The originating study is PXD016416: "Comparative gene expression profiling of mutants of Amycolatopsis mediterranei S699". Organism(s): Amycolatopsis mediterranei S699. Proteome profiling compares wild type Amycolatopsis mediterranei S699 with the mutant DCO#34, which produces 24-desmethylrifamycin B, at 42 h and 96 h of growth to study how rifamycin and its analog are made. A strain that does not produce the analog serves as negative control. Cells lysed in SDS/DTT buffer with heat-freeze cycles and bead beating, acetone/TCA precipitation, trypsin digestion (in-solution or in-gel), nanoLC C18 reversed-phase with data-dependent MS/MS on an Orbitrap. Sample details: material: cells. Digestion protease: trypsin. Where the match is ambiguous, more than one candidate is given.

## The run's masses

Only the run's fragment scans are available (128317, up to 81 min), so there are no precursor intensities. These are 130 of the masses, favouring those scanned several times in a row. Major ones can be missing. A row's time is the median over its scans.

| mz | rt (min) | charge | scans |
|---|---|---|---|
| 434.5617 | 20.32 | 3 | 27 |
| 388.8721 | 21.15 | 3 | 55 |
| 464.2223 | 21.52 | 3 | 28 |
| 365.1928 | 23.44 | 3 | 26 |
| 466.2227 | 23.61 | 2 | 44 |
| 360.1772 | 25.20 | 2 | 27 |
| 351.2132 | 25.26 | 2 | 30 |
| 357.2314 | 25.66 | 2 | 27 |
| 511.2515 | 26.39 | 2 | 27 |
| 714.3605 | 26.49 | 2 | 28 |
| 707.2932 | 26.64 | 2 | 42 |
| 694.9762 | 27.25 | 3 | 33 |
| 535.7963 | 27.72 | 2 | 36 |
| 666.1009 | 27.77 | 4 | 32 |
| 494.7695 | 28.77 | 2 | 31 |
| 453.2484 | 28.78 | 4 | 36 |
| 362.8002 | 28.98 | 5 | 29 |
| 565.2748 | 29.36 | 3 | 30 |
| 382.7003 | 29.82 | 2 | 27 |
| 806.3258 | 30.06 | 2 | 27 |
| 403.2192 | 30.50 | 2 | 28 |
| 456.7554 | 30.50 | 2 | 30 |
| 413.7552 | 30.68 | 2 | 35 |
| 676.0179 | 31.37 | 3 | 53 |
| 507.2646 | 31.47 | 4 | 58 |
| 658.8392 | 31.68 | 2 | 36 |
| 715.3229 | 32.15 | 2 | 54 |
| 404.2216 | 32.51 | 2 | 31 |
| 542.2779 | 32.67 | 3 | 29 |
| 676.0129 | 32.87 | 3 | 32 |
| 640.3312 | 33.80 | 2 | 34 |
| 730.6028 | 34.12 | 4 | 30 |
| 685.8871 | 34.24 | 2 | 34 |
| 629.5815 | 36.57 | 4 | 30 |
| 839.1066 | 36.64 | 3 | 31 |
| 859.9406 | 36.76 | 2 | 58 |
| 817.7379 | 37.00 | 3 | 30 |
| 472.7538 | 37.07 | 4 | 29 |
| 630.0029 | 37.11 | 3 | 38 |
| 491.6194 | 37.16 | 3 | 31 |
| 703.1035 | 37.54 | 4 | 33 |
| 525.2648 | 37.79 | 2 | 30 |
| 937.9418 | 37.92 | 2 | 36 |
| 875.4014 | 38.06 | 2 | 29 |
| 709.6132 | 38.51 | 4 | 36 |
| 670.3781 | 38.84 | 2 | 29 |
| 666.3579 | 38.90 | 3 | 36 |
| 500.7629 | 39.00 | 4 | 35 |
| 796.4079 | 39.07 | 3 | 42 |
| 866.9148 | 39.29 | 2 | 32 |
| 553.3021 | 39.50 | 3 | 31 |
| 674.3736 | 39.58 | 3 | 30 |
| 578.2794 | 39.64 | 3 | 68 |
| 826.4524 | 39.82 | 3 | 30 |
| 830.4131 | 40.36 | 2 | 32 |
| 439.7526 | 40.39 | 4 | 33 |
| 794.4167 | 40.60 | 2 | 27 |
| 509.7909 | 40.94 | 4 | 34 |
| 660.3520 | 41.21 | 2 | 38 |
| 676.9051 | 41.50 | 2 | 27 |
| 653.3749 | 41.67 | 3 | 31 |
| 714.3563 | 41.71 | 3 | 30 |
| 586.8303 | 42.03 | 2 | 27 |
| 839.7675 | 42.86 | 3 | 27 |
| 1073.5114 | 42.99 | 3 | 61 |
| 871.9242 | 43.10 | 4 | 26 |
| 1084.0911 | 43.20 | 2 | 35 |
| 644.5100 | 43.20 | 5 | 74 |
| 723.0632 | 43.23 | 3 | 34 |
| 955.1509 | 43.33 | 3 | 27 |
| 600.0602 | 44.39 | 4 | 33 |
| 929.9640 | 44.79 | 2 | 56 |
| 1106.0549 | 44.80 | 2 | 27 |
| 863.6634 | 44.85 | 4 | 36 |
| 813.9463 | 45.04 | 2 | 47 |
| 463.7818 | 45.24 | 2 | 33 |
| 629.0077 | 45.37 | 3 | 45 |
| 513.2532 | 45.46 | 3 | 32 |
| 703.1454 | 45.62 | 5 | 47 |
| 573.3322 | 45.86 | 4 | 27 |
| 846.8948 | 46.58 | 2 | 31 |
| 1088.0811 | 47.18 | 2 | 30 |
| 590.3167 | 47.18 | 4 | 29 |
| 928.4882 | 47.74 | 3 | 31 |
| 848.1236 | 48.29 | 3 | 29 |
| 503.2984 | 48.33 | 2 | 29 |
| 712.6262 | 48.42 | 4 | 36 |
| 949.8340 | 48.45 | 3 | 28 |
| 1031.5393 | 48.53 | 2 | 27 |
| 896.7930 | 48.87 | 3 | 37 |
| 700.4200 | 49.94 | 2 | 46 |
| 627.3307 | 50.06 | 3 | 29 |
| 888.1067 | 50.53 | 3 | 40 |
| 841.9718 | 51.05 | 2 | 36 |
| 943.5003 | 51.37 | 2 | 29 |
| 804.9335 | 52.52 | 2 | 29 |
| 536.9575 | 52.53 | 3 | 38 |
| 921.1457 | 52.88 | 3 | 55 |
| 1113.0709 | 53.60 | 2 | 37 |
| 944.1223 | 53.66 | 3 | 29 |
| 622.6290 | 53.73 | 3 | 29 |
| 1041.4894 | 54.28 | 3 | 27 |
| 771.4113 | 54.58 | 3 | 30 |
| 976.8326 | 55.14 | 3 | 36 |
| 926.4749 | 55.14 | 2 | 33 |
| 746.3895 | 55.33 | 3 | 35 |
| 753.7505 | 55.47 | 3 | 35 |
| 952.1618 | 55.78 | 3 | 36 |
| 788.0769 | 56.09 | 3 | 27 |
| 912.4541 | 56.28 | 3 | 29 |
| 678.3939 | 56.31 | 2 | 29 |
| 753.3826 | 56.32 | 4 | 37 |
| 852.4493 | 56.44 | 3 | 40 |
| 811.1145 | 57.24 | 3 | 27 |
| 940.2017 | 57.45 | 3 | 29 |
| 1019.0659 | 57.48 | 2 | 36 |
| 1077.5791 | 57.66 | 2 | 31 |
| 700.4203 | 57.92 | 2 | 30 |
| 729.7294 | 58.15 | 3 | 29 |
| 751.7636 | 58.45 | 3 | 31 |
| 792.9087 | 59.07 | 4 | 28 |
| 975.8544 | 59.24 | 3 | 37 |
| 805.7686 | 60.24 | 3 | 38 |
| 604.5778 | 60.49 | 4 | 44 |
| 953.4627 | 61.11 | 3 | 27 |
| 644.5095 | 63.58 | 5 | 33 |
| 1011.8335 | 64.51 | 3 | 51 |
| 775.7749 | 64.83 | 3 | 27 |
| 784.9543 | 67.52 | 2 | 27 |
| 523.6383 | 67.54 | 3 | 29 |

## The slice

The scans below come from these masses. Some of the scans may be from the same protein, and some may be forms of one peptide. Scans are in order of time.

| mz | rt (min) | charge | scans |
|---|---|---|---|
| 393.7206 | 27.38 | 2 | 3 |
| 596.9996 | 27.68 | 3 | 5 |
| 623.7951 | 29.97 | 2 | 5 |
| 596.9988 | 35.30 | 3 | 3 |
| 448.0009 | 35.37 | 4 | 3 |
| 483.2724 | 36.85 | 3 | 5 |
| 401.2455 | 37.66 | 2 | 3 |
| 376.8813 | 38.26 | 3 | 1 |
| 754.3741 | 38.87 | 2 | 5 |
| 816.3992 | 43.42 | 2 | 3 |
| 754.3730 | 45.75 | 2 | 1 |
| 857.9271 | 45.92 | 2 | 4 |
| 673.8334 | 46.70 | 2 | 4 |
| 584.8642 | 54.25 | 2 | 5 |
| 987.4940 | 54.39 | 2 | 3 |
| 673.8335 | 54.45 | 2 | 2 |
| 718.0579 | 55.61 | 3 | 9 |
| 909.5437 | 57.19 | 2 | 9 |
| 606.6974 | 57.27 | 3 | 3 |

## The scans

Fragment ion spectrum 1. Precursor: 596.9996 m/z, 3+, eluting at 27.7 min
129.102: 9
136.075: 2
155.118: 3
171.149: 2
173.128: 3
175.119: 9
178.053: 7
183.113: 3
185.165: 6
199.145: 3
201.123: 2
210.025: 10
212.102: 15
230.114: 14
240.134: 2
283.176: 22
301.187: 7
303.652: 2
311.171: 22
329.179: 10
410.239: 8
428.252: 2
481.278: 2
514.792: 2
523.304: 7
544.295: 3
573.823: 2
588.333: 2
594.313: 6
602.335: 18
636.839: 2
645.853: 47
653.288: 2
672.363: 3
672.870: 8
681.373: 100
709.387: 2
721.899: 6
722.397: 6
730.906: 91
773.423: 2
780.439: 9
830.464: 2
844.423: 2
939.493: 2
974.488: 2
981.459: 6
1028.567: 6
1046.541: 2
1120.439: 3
Marked peaks:
681.373: y13++
730.906: y14++
645.853: y12++
311.171: b4-H2O
602.335: y11++
212.102: b3-H2O
230.114: b3
329.179: b4
780.439: y15++
175.119: y1
410.239: b5-H2O
301.187: a4
523.304: y9++
594.313: y5
1028.567: y9-NH3
722.397: y14-NH3++
721.899: y14-H2O++
173.128: int. TV-CO
183.113: int. TV-H2O
199.145: int. VV
672.363: y13-H2O++
201.123: int. TV
514.792: y9-NH3++
171.149: int. VV-CO
573.823: y10++
636.839: y12-H2O++
428.252: b5
481.278: b6-H2O
First choice: AGTVVASGTPVVRPHGQR
Est. probability: 99%

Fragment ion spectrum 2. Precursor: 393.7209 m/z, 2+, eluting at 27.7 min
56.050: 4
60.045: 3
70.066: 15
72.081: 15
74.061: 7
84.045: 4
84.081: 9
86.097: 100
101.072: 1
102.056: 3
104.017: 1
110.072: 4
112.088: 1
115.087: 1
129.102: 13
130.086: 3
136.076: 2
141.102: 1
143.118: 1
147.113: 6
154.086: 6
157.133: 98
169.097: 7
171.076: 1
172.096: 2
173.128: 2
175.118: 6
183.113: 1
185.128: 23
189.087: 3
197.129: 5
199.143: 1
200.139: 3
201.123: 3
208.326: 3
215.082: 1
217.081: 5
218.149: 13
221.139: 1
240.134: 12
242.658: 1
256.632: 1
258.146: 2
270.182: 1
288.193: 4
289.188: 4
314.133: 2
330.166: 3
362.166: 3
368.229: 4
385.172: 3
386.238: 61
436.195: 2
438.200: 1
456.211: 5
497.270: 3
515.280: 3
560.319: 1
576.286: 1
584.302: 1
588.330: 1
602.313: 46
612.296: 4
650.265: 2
Marked peaks:
86.097: imm(L/I)
157.133: a2
386.238: y4
602.313: y6
185.128: b2
70.066: imm(P)
218.149: y2
129.102: y1-H2O
240.134: int. PAA
84.081: imm(K-NH3)
169.097: int. PA
147.113: y1
217.081: int. SE
368.229: y4-H2O
84.045: imm(E-H2O)
289.188: y3
515.280: y5
497.270: y5-H2O
60.045: imm(S)
385.172: int. SEPA
330.166: int. LSE
200.139: y2-H2O
189.087: int. SE-CO
102.056: imm(E)
130.086: y1-NH3
201.123: y2-NH3
258.146: y5++
314.133: int. SEP
141.102: int. PA-CO
584.302: y6-H2O
First choice: ALSEPAAK
Est. probability: 99%

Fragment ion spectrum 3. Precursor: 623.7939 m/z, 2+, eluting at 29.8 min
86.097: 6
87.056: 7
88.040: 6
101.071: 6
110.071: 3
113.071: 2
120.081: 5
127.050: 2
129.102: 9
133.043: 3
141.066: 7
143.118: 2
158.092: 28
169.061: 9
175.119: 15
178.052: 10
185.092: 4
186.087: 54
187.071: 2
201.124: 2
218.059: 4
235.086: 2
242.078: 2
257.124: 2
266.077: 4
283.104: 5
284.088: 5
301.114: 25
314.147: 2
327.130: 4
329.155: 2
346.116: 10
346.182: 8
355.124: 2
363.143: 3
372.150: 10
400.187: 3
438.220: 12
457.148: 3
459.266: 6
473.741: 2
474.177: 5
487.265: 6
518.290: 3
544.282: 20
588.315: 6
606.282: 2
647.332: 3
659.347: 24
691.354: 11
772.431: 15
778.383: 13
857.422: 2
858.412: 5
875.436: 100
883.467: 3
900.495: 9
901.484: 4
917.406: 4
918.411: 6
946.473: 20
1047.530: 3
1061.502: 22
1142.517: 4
Marked peaks:
875.436: y8
186.087: b2
158.092: a2
301.114: b3
1061.502: y10
946.473: y9
544.282: y5
175.119: y1
778.383: y7
438.220: y8++
691.354: y6
372.150: b4
169.061: b2-NH3
346.182: y6++
87.056: a1
101.071: imm(Q)
487.265: y4
88.040: imm(D)
284.088: b3-NH3
858.412: y8-NH3
120.081: imm(F)
283.104: b3-H2O
185.092: int. PS
187.071: int. AD
857.422: y8-H2O
473.741: y9++
355.124: b4-NH3
First choice: NADAPSFGPSQR
Est. probability: 99%

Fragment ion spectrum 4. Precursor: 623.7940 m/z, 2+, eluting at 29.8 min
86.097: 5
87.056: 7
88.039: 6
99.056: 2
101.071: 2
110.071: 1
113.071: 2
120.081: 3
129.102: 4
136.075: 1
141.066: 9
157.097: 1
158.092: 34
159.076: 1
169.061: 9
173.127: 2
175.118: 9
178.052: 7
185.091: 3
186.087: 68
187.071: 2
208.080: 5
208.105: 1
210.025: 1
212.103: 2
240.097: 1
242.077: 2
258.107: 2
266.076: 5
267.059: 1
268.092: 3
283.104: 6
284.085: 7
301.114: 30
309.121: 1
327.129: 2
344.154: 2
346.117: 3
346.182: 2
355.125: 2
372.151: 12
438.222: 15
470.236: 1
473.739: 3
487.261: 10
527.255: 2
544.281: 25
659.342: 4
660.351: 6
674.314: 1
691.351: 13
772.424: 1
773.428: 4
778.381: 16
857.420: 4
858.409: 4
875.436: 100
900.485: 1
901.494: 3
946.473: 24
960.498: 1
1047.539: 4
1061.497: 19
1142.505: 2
Same precursor as scan 3 and at about the same time. Recurring here: scan 3's y6, y6++, y7, y8, y8++, y9, y9++ and y10.
Marked peaks:
875.436: y8
186.087: b2
158.092: a2
301.114: b3
544.281: y5
946.473: y9
1061.497: y10
778.381: y7
438.222: y8++
691.351: y6
372.151: b4
487.261: y4
175.118: y1
169.061: b2-NH3
87.056: a1
284.085: b3-NH3
283.104: b3-H2O
88.039: imm(D)
858.409: y8-NH3
857.420: y8-H2O
185.091: int. PS
473.739: y9++
120.081: imm(F)
527.255: y5-NH3
187.071: int. AD
258.107: int. ADA
101.071: imm(Q)
344.154: a4
346.182: y6++
355.125: b4-NH3
157.097: int. PS-CO
470.236: y4-NH3
159.076: int. AD-CO
First choice: NADAPSFGPSQR
Est. probability: 99%

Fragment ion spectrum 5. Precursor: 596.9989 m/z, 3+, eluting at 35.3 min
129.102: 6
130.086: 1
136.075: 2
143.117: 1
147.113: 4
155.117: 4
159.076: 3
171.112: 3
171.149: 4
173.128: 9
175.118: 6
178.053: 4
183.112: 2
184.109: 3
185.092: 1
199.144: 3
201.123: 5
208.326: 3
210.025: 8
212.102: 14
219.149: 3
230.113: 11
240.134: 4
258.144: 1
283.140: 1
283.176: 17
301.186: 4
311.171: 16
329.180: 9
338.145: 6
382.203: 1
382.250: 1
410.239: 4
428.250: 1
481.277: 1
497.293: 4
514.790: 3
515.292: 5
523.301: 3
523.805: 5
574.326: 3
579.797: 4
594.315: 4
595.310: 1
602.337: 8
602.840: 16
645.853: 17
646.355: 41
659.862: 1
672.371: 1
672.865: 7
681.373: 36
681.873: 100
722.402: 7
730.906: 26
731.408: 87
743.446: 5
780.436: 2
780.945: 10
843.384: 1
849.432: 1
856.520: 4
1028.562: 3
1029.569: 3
The same precursor as scan 1, but 8 min later. The peaks in common include scan 1's y1, y5, y9++, y11++, y12++, y13++, y14++ and y15++.
Marked peaks:
681.373: y13++
730.906: y14++
645.853: y12++
311.171: b4-H2O
212.102: b3-H2O
230.113: b3
329.180: b4
602.337: y11++
672.865: y13-NH3++
175.118: y1
594.315: y5
410.239: b5-H2O
301.186: a4
240.134: int. GTV-H2O
523.301: y9++
1029.569: y9-NH3 isotope
514.790: y9-NH3++
1028.562: y9-NH3
780.436: y15++
672.371: y13-H2O++
428.250: b5
481.277: b6-H2O
258.144: int. GTV
First choice: AGTVVASGTPVVRPHGQR
Est. probability: 90%

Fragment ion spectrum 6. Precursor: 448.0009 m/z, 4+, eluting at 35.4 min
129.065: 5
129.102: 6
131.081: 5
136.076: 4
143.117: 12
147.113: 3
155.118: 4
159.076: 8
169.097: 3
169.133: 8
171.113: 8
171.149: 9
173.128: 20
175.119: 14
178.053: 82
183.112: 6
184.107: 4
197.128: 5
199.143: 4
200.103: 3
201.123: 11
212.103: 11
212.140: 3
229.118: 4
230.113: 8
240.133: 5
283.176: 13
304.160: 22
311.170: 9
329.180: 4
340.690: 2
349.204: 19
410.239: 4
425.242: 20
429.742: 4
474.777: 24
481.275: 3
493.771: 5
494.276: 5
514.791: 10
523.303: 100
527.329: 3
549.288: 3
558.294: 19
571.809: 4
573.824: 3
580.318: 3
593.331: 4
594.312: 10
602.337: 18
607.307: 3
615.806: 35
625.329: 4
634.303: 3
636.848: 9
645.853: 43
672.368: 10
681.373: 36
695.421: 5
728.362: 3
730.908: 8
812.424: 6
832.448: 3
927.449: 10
The same neutral mass as scan 5, at another charge and at about the same time. The peaks in common include scan 5's b4, y1, y5, y9++, y11++, y12++, y13++ and y14++.
Marked peaks:
523.303: y9++
645.853: y12++
681.373: y13++
474.777: y8++
173.128: int. TV-CO
425.242: y7++
349.204: y9+++
602.337: y11++
175.119: y1
143.117: int. VA-CO
201.123: int. TV
212.103: b3-H2O
514.791: y9-NH3++
672.368: y13-H2O++
594.312: y5
311.170: b4-H2O
636.848: y12-H2O++
171.149: int. VV-CO
230.113: b3
169.133: int. PV-CO
171.113: int. VA
159.076: int. GT
730.908: y14++
183.112: int. TV-H2O
197.128: int. PV
129.065: b2
131.081: int. GT-CO
410.239: b5-H2O
199.143: int. VV
593.331: y11-H2O++
329.180: b4
625.329: b8-H2O
573.824: y10++
481.275: b6-H2O
832.448: y7-NH3
First choice: AGTVVASGTPVVRPHGQR
Est. probability: 99%

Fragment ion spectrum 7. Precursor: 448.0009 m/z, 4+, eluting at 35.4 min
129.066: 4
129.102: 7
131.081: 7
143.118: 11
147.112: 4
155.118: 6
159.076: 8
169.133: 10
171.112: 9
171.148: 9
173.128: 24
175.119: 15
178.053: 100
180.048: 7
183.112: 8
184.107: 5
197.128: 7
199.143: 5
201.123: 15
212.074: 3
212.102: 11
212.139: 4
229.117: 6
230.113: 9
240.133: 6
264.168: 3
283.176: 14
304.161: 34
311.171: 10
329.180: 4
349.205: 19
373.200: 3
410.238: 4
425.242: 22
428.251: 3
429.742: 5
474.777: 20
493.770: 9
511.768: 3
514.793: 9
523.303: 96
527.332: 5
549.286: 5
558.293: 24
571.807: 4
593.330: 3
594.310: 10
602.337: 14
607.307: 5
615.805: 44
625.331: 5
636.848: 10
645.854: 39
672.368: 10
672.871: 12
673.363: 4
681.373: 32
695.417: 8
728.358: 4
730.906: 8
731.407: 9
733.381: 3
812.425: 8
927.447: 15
The same precursor as scan 6 and at about the same time. Recurring here: scan 6's y7++, y8++, y9++, y9+++, y11++, y12++, y13++ and y14++.
Marked peaks:
523.303: y9++
645.854: y12++
681.373: y13++
173.128: int. TV-CO
425.242: y7++
474.777: y8++
349.205: y9+++
201.123: int. TV
175.119: y1
602.337: y11++
672.871: y13-H2O++ isotope
212.102: b3-H2O
143.118: int. VA-CO
311.171: b4-H2O
636.848: y12-H2O++
672.368: y13-H2O++
594.310: y5
169.133: int. PV-CO
171.148: int. VV-CO
230.113: b3
514.793: y9-NH3++
731.407: y14++ isotope
171.112: int. VA
183.112: int. TV-H2O
159.076: int. GT
730.906: y14++
131.081: int. GT-CO
197.128: int. PV
625.331: b8-H2O
199.143: int. VV
410.238: b5-H2O
129.066: b2
329.180: b4
593.330: y11-H2O++
428.251: b5
733.381: y6-NH3
First choice: AGTVVASGTPVVRPHGQR
Est. probability: 99%

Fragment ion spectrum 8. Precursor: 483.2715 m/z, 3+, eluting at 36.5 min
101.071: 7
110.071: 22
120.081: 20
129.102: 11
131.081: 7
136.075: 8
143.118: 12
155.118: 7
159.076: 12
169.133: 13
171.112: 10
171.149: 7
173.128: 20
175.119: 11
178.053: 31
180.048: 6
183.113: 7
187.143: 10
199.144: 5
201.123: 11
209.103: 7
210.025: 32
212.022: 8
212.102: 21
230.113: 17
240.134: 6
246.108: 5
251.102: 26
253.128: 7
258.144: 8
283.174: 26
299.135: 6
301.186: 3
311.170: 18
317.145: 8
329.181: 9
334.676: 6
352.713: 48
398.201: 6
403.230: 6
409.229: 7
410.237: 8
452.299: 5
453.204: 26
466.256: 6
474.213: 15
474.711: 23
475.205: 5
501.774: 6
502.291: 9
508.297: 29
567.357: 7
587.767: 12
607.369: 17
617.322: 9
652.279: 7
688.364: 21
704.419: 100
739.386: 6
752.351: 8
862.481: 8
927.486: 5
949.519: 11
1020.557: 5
Relative to scan 6, this peptide measures about 341.18 Da lighter. Recurring here: scan 6's b3 and b4. Shifted by that mass, divided by the ion's charge: scan 6's y5 to 253.128 (y2 here), y9++ to 352.713 (y6++ here).
Marked peaks:
704.419: y6
352.713: y6++
508.297: y4
110.071: imm(H)
212.102: b3-H2O
173.128: int. TV-CO
311.170: b4-H2O
607.369: y5
230.113: b3
159.076: int. GT
143.118: int. VA-CO
201.123: int. TV
949.519: y9
171.112: int. VA
329.181: b4
862.481: y8
410.237: b5-H2O
317.145: int. ASGT
258.144: int. GTV
171.149: int. VV-CO
183.113: int. TV-H2O
253.128: y2
131.081: int. GT-CO
409.229: y3
101.071: a2
240.134: int. GTV-H2O
501.774: y10-H2O++
466.256: y9-H2O++
246.108: int. SGT
199.144: int. VV
1020.557: y10
452.299: int. PVVR
301.186: a4
First choice: AGTVVASGTPVVRPH
Est. probability: 99%

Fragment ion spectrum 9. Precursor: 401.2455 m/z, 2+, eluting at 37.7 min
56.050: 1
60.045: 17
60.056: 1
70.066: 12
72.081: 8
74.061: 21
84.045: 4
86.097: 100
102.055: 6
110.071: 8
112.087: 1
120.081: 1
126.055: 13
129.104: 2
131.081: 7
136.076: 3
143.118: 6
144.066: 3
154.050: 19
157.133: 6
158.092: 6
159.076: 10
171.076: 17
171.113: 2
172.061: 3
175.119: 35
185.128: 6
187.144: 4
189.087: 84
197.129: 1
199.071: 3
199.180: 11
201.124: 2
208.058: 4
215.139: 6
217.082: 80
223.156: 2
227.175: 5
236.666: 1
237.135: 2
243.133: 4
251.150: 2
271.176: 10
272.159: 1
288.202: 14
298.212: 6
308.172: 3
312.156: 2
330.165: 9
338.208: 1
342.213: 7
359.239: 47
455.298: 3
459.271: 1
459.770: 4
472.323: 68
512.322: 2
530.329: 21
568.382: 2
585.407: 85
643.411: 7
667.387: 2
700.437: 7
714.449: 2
Marked peaks:
86.097: imm(L/I)
585.407: y5
189.087: a2
217.082: b2
472.323: y4
359.239: y3
175.119: y1
60.045: a1
288.202: y2
199.180: int. LL-CO
271.176: y2-NH3
330.165: b3
342.213: y3-NH3
298.212: int. LLA
102.055: imm(E)
157.133: int. LA-CO
185.128: int. LA
215.139: int. EL-CO
158.092: y1-NH3
227.175: int. LL
84.045: imm(E-H2O)
243.133: int. EL
455.298: y4-NH3
199.071: b2-H2O
312.156: b3-H2O
714.449: y6
568.382: y5-NH3
112.087: imm(R-NH3)
236.666: y4++
First choice: SELLALR
Est. probability: 99%

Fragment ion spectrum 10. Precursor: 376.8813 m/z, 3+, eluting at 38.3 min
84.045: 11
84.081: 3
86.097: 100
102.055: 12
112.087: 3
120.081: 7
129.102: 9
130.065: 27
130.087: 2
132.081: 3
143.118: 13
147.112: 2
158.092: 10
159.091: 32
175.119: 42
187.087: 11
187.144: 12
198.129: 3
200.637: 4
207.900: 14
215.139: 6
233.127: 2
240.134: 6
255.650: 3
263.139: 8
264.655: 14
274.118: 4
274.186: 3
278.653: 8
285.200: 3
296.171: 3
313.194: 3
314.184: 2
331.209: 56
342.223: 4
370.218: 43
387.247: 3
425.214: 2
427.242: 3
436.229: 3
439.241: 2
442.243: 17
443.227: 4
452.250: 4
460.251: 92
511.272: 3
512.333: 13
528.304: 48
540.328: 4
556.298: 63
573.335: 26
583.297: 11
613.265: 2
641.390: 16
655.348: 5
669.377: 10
Marked peaks:
86.097: imm(L/I)
460.251: y4
556.298: b5
331.209: y3
528.304: a5
370.218: b4
175.119: y1
159.091: imm(W)
573.335: y5
442.243: y4-H2O
641.390: a6
102.055: imm(E)
84.045: imm(E-H2O)
669.377: b6
158.092: y1-NH3
278.653: b5++
342.223: a4
443.227: y4-NH3
274.186: y2
313.194: b3
112.087: imm(R-NH3)
285.200: a3
296.171: b3-NH3
314.184: y3-NH3
First choice: RGVGWLEGVR
Est. probability: 99%

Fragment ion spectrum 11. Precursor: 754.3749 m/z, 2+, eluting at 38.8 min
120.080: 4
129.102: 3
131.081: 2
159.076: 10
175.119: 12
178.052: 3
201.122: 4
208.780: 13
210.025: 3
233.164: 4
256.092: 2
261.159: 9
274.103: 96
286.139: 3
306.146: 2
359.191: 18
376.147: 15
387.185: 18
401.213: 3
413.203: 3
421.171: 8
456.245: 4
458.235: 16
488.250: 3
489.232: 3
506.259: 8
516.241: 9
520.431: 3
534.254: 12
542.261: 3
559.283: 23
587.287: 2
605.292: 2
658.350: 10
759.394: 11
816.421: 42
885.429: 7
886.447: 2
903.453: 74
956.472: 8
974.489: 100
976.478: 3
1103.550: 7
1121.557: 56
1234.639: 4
Marked peaks:
974.489: y10
274.103: b3
903.453: y9
1121.557: y11
816.421: y8
559.283: y5
359.191: a4
387.185: b4
458.235: y4
534.254: b5
175.119: y1
759.394: y7
159.076: b2
658.350: y6
261.159: int. LF
516.241: b5-H2O
506.259: a5
956.472: y10-H2O
1103.550: y11-H2O
201.122: int. TV
1234.639: y12
120.080: imm(F)
233.164: int. LF-CO
401.213: y3
542.261: y5-NH3
286.139: int. GDL
256.092: b3-H2O
605.292: b6
587.287: b6-H2O
306.146: int. FAS
131.081: a2
First choice: TGDLFASGTVTGPER
Est. probability: 99%

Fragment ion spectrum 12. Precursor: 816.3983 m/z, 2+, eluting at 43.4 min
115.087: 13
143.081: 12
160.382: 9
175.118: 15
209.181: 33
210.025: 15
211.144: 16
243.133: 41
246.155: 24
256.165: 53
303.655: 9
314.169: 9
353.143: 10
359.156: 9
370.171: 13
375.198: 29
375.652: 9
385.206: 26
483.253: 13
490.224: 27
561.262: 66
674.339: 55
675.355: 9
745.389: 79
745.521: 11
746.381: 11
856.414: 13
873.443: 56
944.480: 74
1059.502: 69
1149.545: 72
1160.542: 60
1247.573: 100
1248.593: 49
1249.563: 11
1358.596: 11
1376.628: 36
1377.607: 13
Marked peaks:
1247.573: y12
745.389: y7
944.480: y9
1059.502: y10
561.262: y5
1160.542: y11
873.443: y8
674.339: y6
256.165: b3
243.133: int. LE
1376.628: y13
375.198: y3
490.224: y4
385.206: b4
246.155: y2
175.118: y1
856.414: y8-NH3
115.087: a2
143.081: b2
314.169: int. ALE
First choice: AALESTDAQALADEAR
Est. probability: 99%

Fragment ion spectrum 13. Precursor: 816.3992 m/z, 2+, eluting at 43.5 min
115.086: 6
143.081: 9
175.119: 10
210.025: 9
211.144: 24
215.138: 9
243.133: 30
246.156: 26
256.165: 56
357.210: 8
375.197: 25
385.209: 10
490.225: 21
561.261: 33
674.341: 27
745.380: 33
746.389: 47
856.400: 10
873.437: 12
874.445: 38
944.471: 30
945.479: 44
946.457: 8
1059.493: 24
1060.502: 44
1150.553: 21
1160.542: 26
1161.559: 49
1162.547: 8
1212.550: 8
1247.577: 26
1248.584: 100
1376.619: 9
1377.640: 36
Same precursor as scan 12 and at about the same time. Shared peaks include scan 12's y6, y7, y8, y9, y10, y11, y12 and y13.
Marked peaks:
256.165: b3
745.380: y7
561.261: y5
243.133: int. LE
944.471: y9
674.341: y6
246.156: y2
1160.542: y11
1247.577: y12
375.197: y3
1059.493: y10
490.225: y4
873.437: y8
175.119: y1
385.209: b4
856.400: y8-NH3
143.081: b2
215.138: int. LE-CO
1376.619: y13
357.210: a4
115.086: a2
First choice: AALESTDAQALADEAR
Est. probability: 99%

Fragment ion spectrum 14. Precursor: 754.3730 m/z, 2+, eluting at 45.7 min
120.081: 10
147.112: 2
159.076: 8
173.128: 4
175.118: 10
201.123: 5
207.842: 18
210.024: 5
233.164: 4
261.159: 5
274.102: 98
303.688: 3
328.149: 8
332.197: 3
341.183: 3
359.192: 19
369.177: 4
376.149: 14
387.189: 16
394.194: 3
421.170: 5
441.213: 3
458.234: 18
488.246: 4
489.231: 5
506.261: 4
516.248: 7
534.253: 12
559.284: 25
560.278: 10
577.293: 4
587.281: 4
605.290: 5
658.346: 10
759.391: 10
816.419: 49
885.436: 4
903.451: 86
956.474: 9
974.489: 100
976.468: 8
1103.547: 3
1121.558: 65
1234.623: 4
Same precursor as scan 11, but 7 min later. Recurring here: that scan's y5, y6, y7, y8, y9, y10, y11 and y12.
Marked peaks:
974.489: y10
274.102: b3
903.451: y9
1121.558: y11
816.419: y8
559.284: y5
359.192: a4
458.234: y4
387.189: b4
534.253: b5
658.346: y6
175.118: y1
120.081: imm(F)
759.391: y7
956.474: y10-H2O
159.076: b2
516.248: b5-H2O
261.159: int. LF
201.123: int. TV
605.290: b6
233.164: int. LF-CO
587.281: b6-H2O
506.261: a5
369.177: b4-H2O
173.128: int. TV-CO
885.436: y9-H2O
1234.623: y12
577.293: a6
1103.547: y11-H2O
441.213: y4-NH3
332.197: int. LFA
First choice: TGDLFASGTVTGPER
Est. probability: 99%

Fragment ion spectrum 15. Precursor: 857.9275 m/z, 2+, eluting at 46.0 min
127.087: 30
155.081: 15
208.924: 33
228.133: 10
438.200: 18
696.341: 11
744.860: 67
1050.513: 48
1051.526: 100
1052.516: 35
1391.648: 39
Marked peaks:
1050.513: y8
228.133: b3
First choice: VAGPPQDPEPFEYLR
Est. probability: 60%

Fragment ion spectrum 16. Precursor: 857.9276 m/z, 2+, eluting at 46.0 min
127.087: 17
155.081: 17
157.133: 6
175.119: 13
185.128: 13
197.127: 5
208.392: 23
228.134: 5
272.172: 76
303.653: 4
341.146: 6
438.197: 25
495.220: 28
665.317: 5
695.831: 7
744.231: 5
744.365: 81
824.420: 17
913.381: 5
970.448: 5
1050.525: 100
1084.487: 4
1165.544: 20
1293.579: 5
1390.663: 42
Marked peaks:
1050.525: y8
744.365: y12++
1390.663: y11
438.197: int. PPQD
1165.544: y9
824.420: y6
127.087: int. GP-CO
155.081: int. GP
175.119: y1
695.831: y11++
341.146: int. PQD
665.317: b7
970.448: b10-H2O
228.134: b3
First choice: VAGPPQDPEPFEYLR
Est. probability: 90%

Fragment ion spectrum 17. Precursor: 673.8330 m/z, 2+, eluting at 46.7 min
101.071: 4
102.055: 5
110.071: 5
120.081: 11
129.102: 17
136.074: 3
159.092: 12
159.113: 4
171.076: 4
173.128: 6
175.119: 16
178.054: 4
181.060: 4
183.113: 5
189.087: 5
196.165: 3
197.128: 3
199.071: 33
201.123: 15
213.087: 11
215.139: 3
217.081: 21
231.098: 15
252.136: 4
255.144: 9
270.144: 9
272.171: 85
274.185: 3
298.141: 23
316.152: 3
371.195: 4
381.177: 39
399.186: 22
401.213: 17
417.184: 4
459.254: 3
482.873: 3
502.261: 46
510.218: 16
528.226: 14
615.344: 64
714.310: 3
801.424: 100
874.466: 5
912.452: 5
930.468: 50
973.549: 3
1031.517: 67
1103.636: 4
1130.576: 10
Marked peaks:
801.424: y6
272.171: y2
1031.517: y8
615.344: y5
930.468: y7
502.261: y4
199.071: b2-H2O
298.141: b3-H2O
399.186: b4-H2O
217.081: b2
401.213: y3
175.119: y1
201.123: int. VT
231.098: int. TE
528.226: b5-H2O
159.092: imm(W)
213.087: int. TE-H2O
1130.576: y9
255.144: y2-NH3
173.128: int. VT-CO
102.055: a1
183.113: int. VT-H2O
912.452: y7-H2O
189.087: a2
714.310: b6-H2O
316.152: b3
197.128: int. LT-H2O
215.139: int. LT
First choice: ESVTEWLTEPR
Est. probability: 99%

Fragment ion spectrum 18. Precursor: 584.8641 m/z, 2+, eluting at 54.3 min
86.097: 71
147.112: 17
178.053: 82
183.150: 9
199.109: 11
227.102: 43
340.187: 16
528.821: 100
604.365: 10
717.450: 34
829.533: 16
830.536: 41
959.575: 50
Marked peaks:
86.097: imm(L/I)
147.112: y1
340.187: b3
829.533: y7
183.150: a2
First choice: LPELITELIK
Est. probability: 60%

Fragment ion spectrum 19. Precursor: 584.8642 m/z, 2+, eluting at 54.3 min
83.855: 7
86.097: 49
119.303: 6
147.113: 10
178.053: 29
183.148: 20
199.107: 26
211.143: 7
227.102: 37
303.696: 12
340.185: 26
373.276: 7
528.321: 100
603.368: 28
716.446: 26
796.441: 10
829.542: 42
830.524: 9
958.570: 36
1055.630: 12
Marked peaks:
528.321: y9++
86.097: imm(L/I)
829.542: y7
227.102: int. PE
958.570: y8
603.368: y5
340.185: b3
199.107: int. PE-CO
716.446: y6
183.148: a2
1055.630: y9
147.113: y1
796.441: b7
211.143: b2
373.276: y3
First choice: LPELITELIK
Est. probability: 99%

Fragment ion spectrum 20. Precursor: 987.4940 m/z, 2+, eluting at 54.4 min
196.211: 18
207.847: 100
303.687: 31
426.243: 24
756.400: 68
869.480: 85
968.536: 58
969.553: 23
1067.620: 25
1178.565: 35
Marked peaks:
869.480: y9
756.400: y8
968.536: y10
1067.620: y11
426.243: y4
First choice: TFLEDGDEVVISATAPGPR
Est. probability: 90%

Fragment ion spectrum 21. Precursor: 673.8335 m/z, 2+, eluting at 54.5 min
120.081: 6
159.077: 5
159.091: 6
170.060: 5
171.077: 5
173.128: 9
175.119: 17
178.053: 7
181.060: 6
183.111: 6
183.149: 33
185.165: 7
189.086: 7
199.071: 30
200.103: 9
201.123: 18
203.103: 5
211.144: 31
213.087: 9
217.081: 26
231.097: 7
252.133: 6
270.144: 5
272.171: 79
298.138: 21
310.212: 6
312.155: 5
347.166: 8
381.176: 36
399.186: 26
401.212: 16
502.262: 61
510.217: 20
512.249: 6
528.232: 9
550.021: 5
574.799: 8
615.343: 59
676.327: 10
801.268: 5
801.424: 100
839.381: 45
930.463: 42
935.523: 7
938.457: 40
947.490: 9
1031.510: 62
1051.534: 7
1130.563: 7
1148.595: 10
Same precursor as scan 17, but 8 min later. Shared peaks include that scan's y1, y2, y3, y4, y5, y6, y7 and y8.
Marked peaks:
801.424: y6
272.171: y2
1031.510: y8
502.262: y4
615.343: y5
930.463: y7
199.071: b2-H2O
217.081: b2
399.186: b4-H2O
298.138: b3-H2O
201.123: int. VT
175.119: y1
401.212: y3
173.128: int. VT-CO
528.232: b5-H2O
213.087: int. TE-H2O
231.097: int. TE
189.086: a2
159.091: imm(W)
183.111: int. VT-H2O
203.103: int. TE-CO
First choice: ESVTEWLTEPR
Est. probability: 99%

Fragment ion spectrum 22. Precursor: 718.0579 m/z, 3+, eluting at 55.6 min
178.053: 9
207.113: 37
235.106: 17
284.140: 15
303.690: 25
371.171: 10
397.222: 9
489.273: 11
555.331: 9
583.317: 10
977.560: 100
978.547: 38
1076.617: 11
Marked peaks:
977.560: y9
207.113: a2
235.106: b2
284.140: int. PW
489.273: y9++
1076.617: y10
371.171: int. SPW
397.222: int. PWI
First choice: SFATSVSPWIVPLAALEHAR
Est. probability: 60%

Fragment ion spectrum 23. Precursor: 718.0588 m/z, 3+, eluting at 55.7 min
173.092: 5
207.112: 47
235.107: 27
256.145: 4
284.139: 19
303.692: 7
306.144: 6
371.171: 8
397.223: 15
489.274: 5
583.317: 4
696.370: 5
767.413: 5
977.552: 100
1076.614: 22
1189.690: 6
Marked peaks:
977.552: y9
207.112: a2
235.107: b2
1076.614: y10
284.139: int. PW
397.223: int. PWI
371.171: int. SPW
1189.690: y11
306.144: b3
173.092: int. AT
767.413: y7
489.274: y9++
696.370: y6
256.145: int. PW-CO
First choice: SFATSVSPWIVPLAALEHAR
Est. probability: 90%

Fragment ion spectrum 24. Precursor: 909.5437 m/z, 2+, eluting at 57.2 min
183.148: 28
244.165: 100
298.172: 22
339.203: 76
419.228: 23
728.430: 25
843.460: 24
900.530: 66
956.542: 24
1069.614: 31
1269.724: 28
Marked peaks:
244.165: y2
339.203: b3
900.530: precursor-H2O++
1069.614: y11
1269.724: y13
728.430: y8
843.460: y9
956.542: y10
419.228: b4-NH3
First choice: QPLPLSLIIDTGLGGVPK
Est. probability: 90%

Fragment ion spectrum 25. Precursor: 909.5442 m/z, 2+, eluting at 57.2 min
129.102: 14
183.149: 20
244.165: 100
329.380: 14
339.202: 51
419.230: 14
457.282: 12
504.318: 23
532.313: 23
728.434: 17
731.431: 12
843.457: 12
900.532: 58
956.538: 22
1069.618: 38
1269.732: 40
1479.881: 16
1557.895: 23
The same precursor as scan 24 and at about the same time. Shared peaks include scan 24's b3, y2, y8, y9, y10, y11 and y13.
Marked peaks:
244.165: y2
900.532: precursor-H2O++
339.202: b3
1269.732: y13
1069.618: y11
532.313: b5-NH3
1557.895: b16-NH3
956.538: y10
728.434: y8
1479.881: y15
129.102: y1-H2O
419.230: b4-NH3
843.457: y9
731.431: b7-H2O
457.282: y5
First choice: QPLPLSLIIDTGLGGVPK
Est. probability: 90%

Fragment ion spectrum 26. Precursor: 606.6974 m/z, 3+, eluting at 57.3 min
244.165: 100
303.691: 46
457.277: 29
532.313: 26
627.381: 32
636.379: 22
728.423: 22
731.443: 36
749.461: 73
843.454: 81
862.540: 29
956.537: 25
Same neutral mass as scan 24, at another charge and at about the same time. Recurring here: that scan's y2, y8, y9 and y10.
Marked peaks:
244.165: y2
843.454: y9
749.461: b7
731.443: b7-H2O
627.381: y7
862.540: b8
457.277: y5
532.313: b5-NH3
956.537: y10
728.423: y8
636.379: b6
First choice: QPLPLSLIIDTGLGGVPK
Est. probability: 90%

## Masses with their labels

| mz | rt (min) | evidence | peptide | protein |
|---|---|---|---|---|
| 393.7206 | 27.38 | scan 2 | ALSEPAAK | Uncharacterized protein (A0A9R0U5J7) |
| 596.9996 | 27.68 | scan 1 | AGTVVASGTPVVRPHGQR | fumarylacetoacetase (A0A9R0NVR5) |
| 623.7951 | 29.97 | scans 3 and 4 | NADAPSFGPSQR | fumarylacetoacetase (A0A9R0NVR5) |
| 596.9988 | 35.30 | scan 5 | AGTVVASGTPVVRPHGQR | fumarylacetoacetase (A0A9R0NVR5) |
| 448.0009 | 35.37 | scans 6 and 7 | AGTVVASGTPVVRPHGQR | fumarylacetoacetase (A0A9R0NVR5) |
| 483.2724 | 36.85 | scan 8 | AGTVVASGTPVVRPH | fumarylacetoacetase (A0A9R0NVR5) |
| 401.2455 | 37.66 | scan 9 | SELLALR | Uncharacterized protein (A0A9R0U5J7) |
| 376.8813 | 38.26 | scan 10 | RGVGWLEGVR | Uncharacterized protein (A0A9R0U5J7) |
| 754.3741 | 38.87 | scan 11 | TGDLFASGTVTGPER | fumarylacetoacetase (A0A9R0NVR5) |
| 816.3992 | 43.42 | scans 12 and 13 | AALESTDAQALADEAR | Uncharacterized protein (A0A9R0U5J7) |
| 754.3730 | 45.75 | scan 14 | TGDLFASGTVTGPER | fumarylacetoacetase (A0A9R0NVR5) |
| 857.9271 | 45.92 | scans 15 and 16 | VAGPPQDPEPFEYLR | fumarylacetoacetase (A0A9R0NVR5) |
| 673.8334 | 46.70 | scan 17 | ESVTEWLTEPR | fumarylacetoacetase (A0A9R0NVR5) |
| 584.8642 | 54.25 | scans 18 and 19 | LPELITELIK | Uncharacterized protein (A0A9R0U5J7) |
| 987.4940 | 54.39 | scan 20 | TFLEDGDEVVISATAPGPR | fumarylacetoacetase (A0A9R0NVR5) |
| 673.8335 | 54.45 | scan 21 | ESVTEWLTEPR | fumarylacetoacetase (A0A9R0NVR5) |
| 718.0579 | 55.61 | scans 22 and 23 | SFATSVSPWIVPLAALEHAR | fumarylacetoacetase (A0A9R0NVR5) |
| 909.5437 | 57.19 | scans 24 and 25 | QPLPLSLIIDTGLGGVPK | Uncharacterized protein (A0A9R0U5J7) |
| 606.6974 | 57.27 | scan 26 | QPLPLSLIIDTGLGGVPK | Uncharacterized protein (A0A9R0U5J7) |

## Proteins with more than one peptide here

- Scans 1, 3, 4, 5, 6, 7, 8, 11, 14, 16, 17, 20, 21 and 23: 8 peptides of fumarylacetoacetase (RAM_15120, A0A9R0NVR5). These scans cover residues 81-91, 156-173, 177-188, 247-281, 329-343 and 369-387 of its 403 residues. Scans 15 and 22 may belong here too.
- Scans 2, 9, 10, 12, 13, 19, 24, 25 and 26: 6 peptides of Uncharacterized protein (RAM_00800, A0A9R0U5J7). These scans cover residues 30-39, 44-61, 70-76, 110-119 and 203-226 of its 253 residues. Scan 18 may belong here too.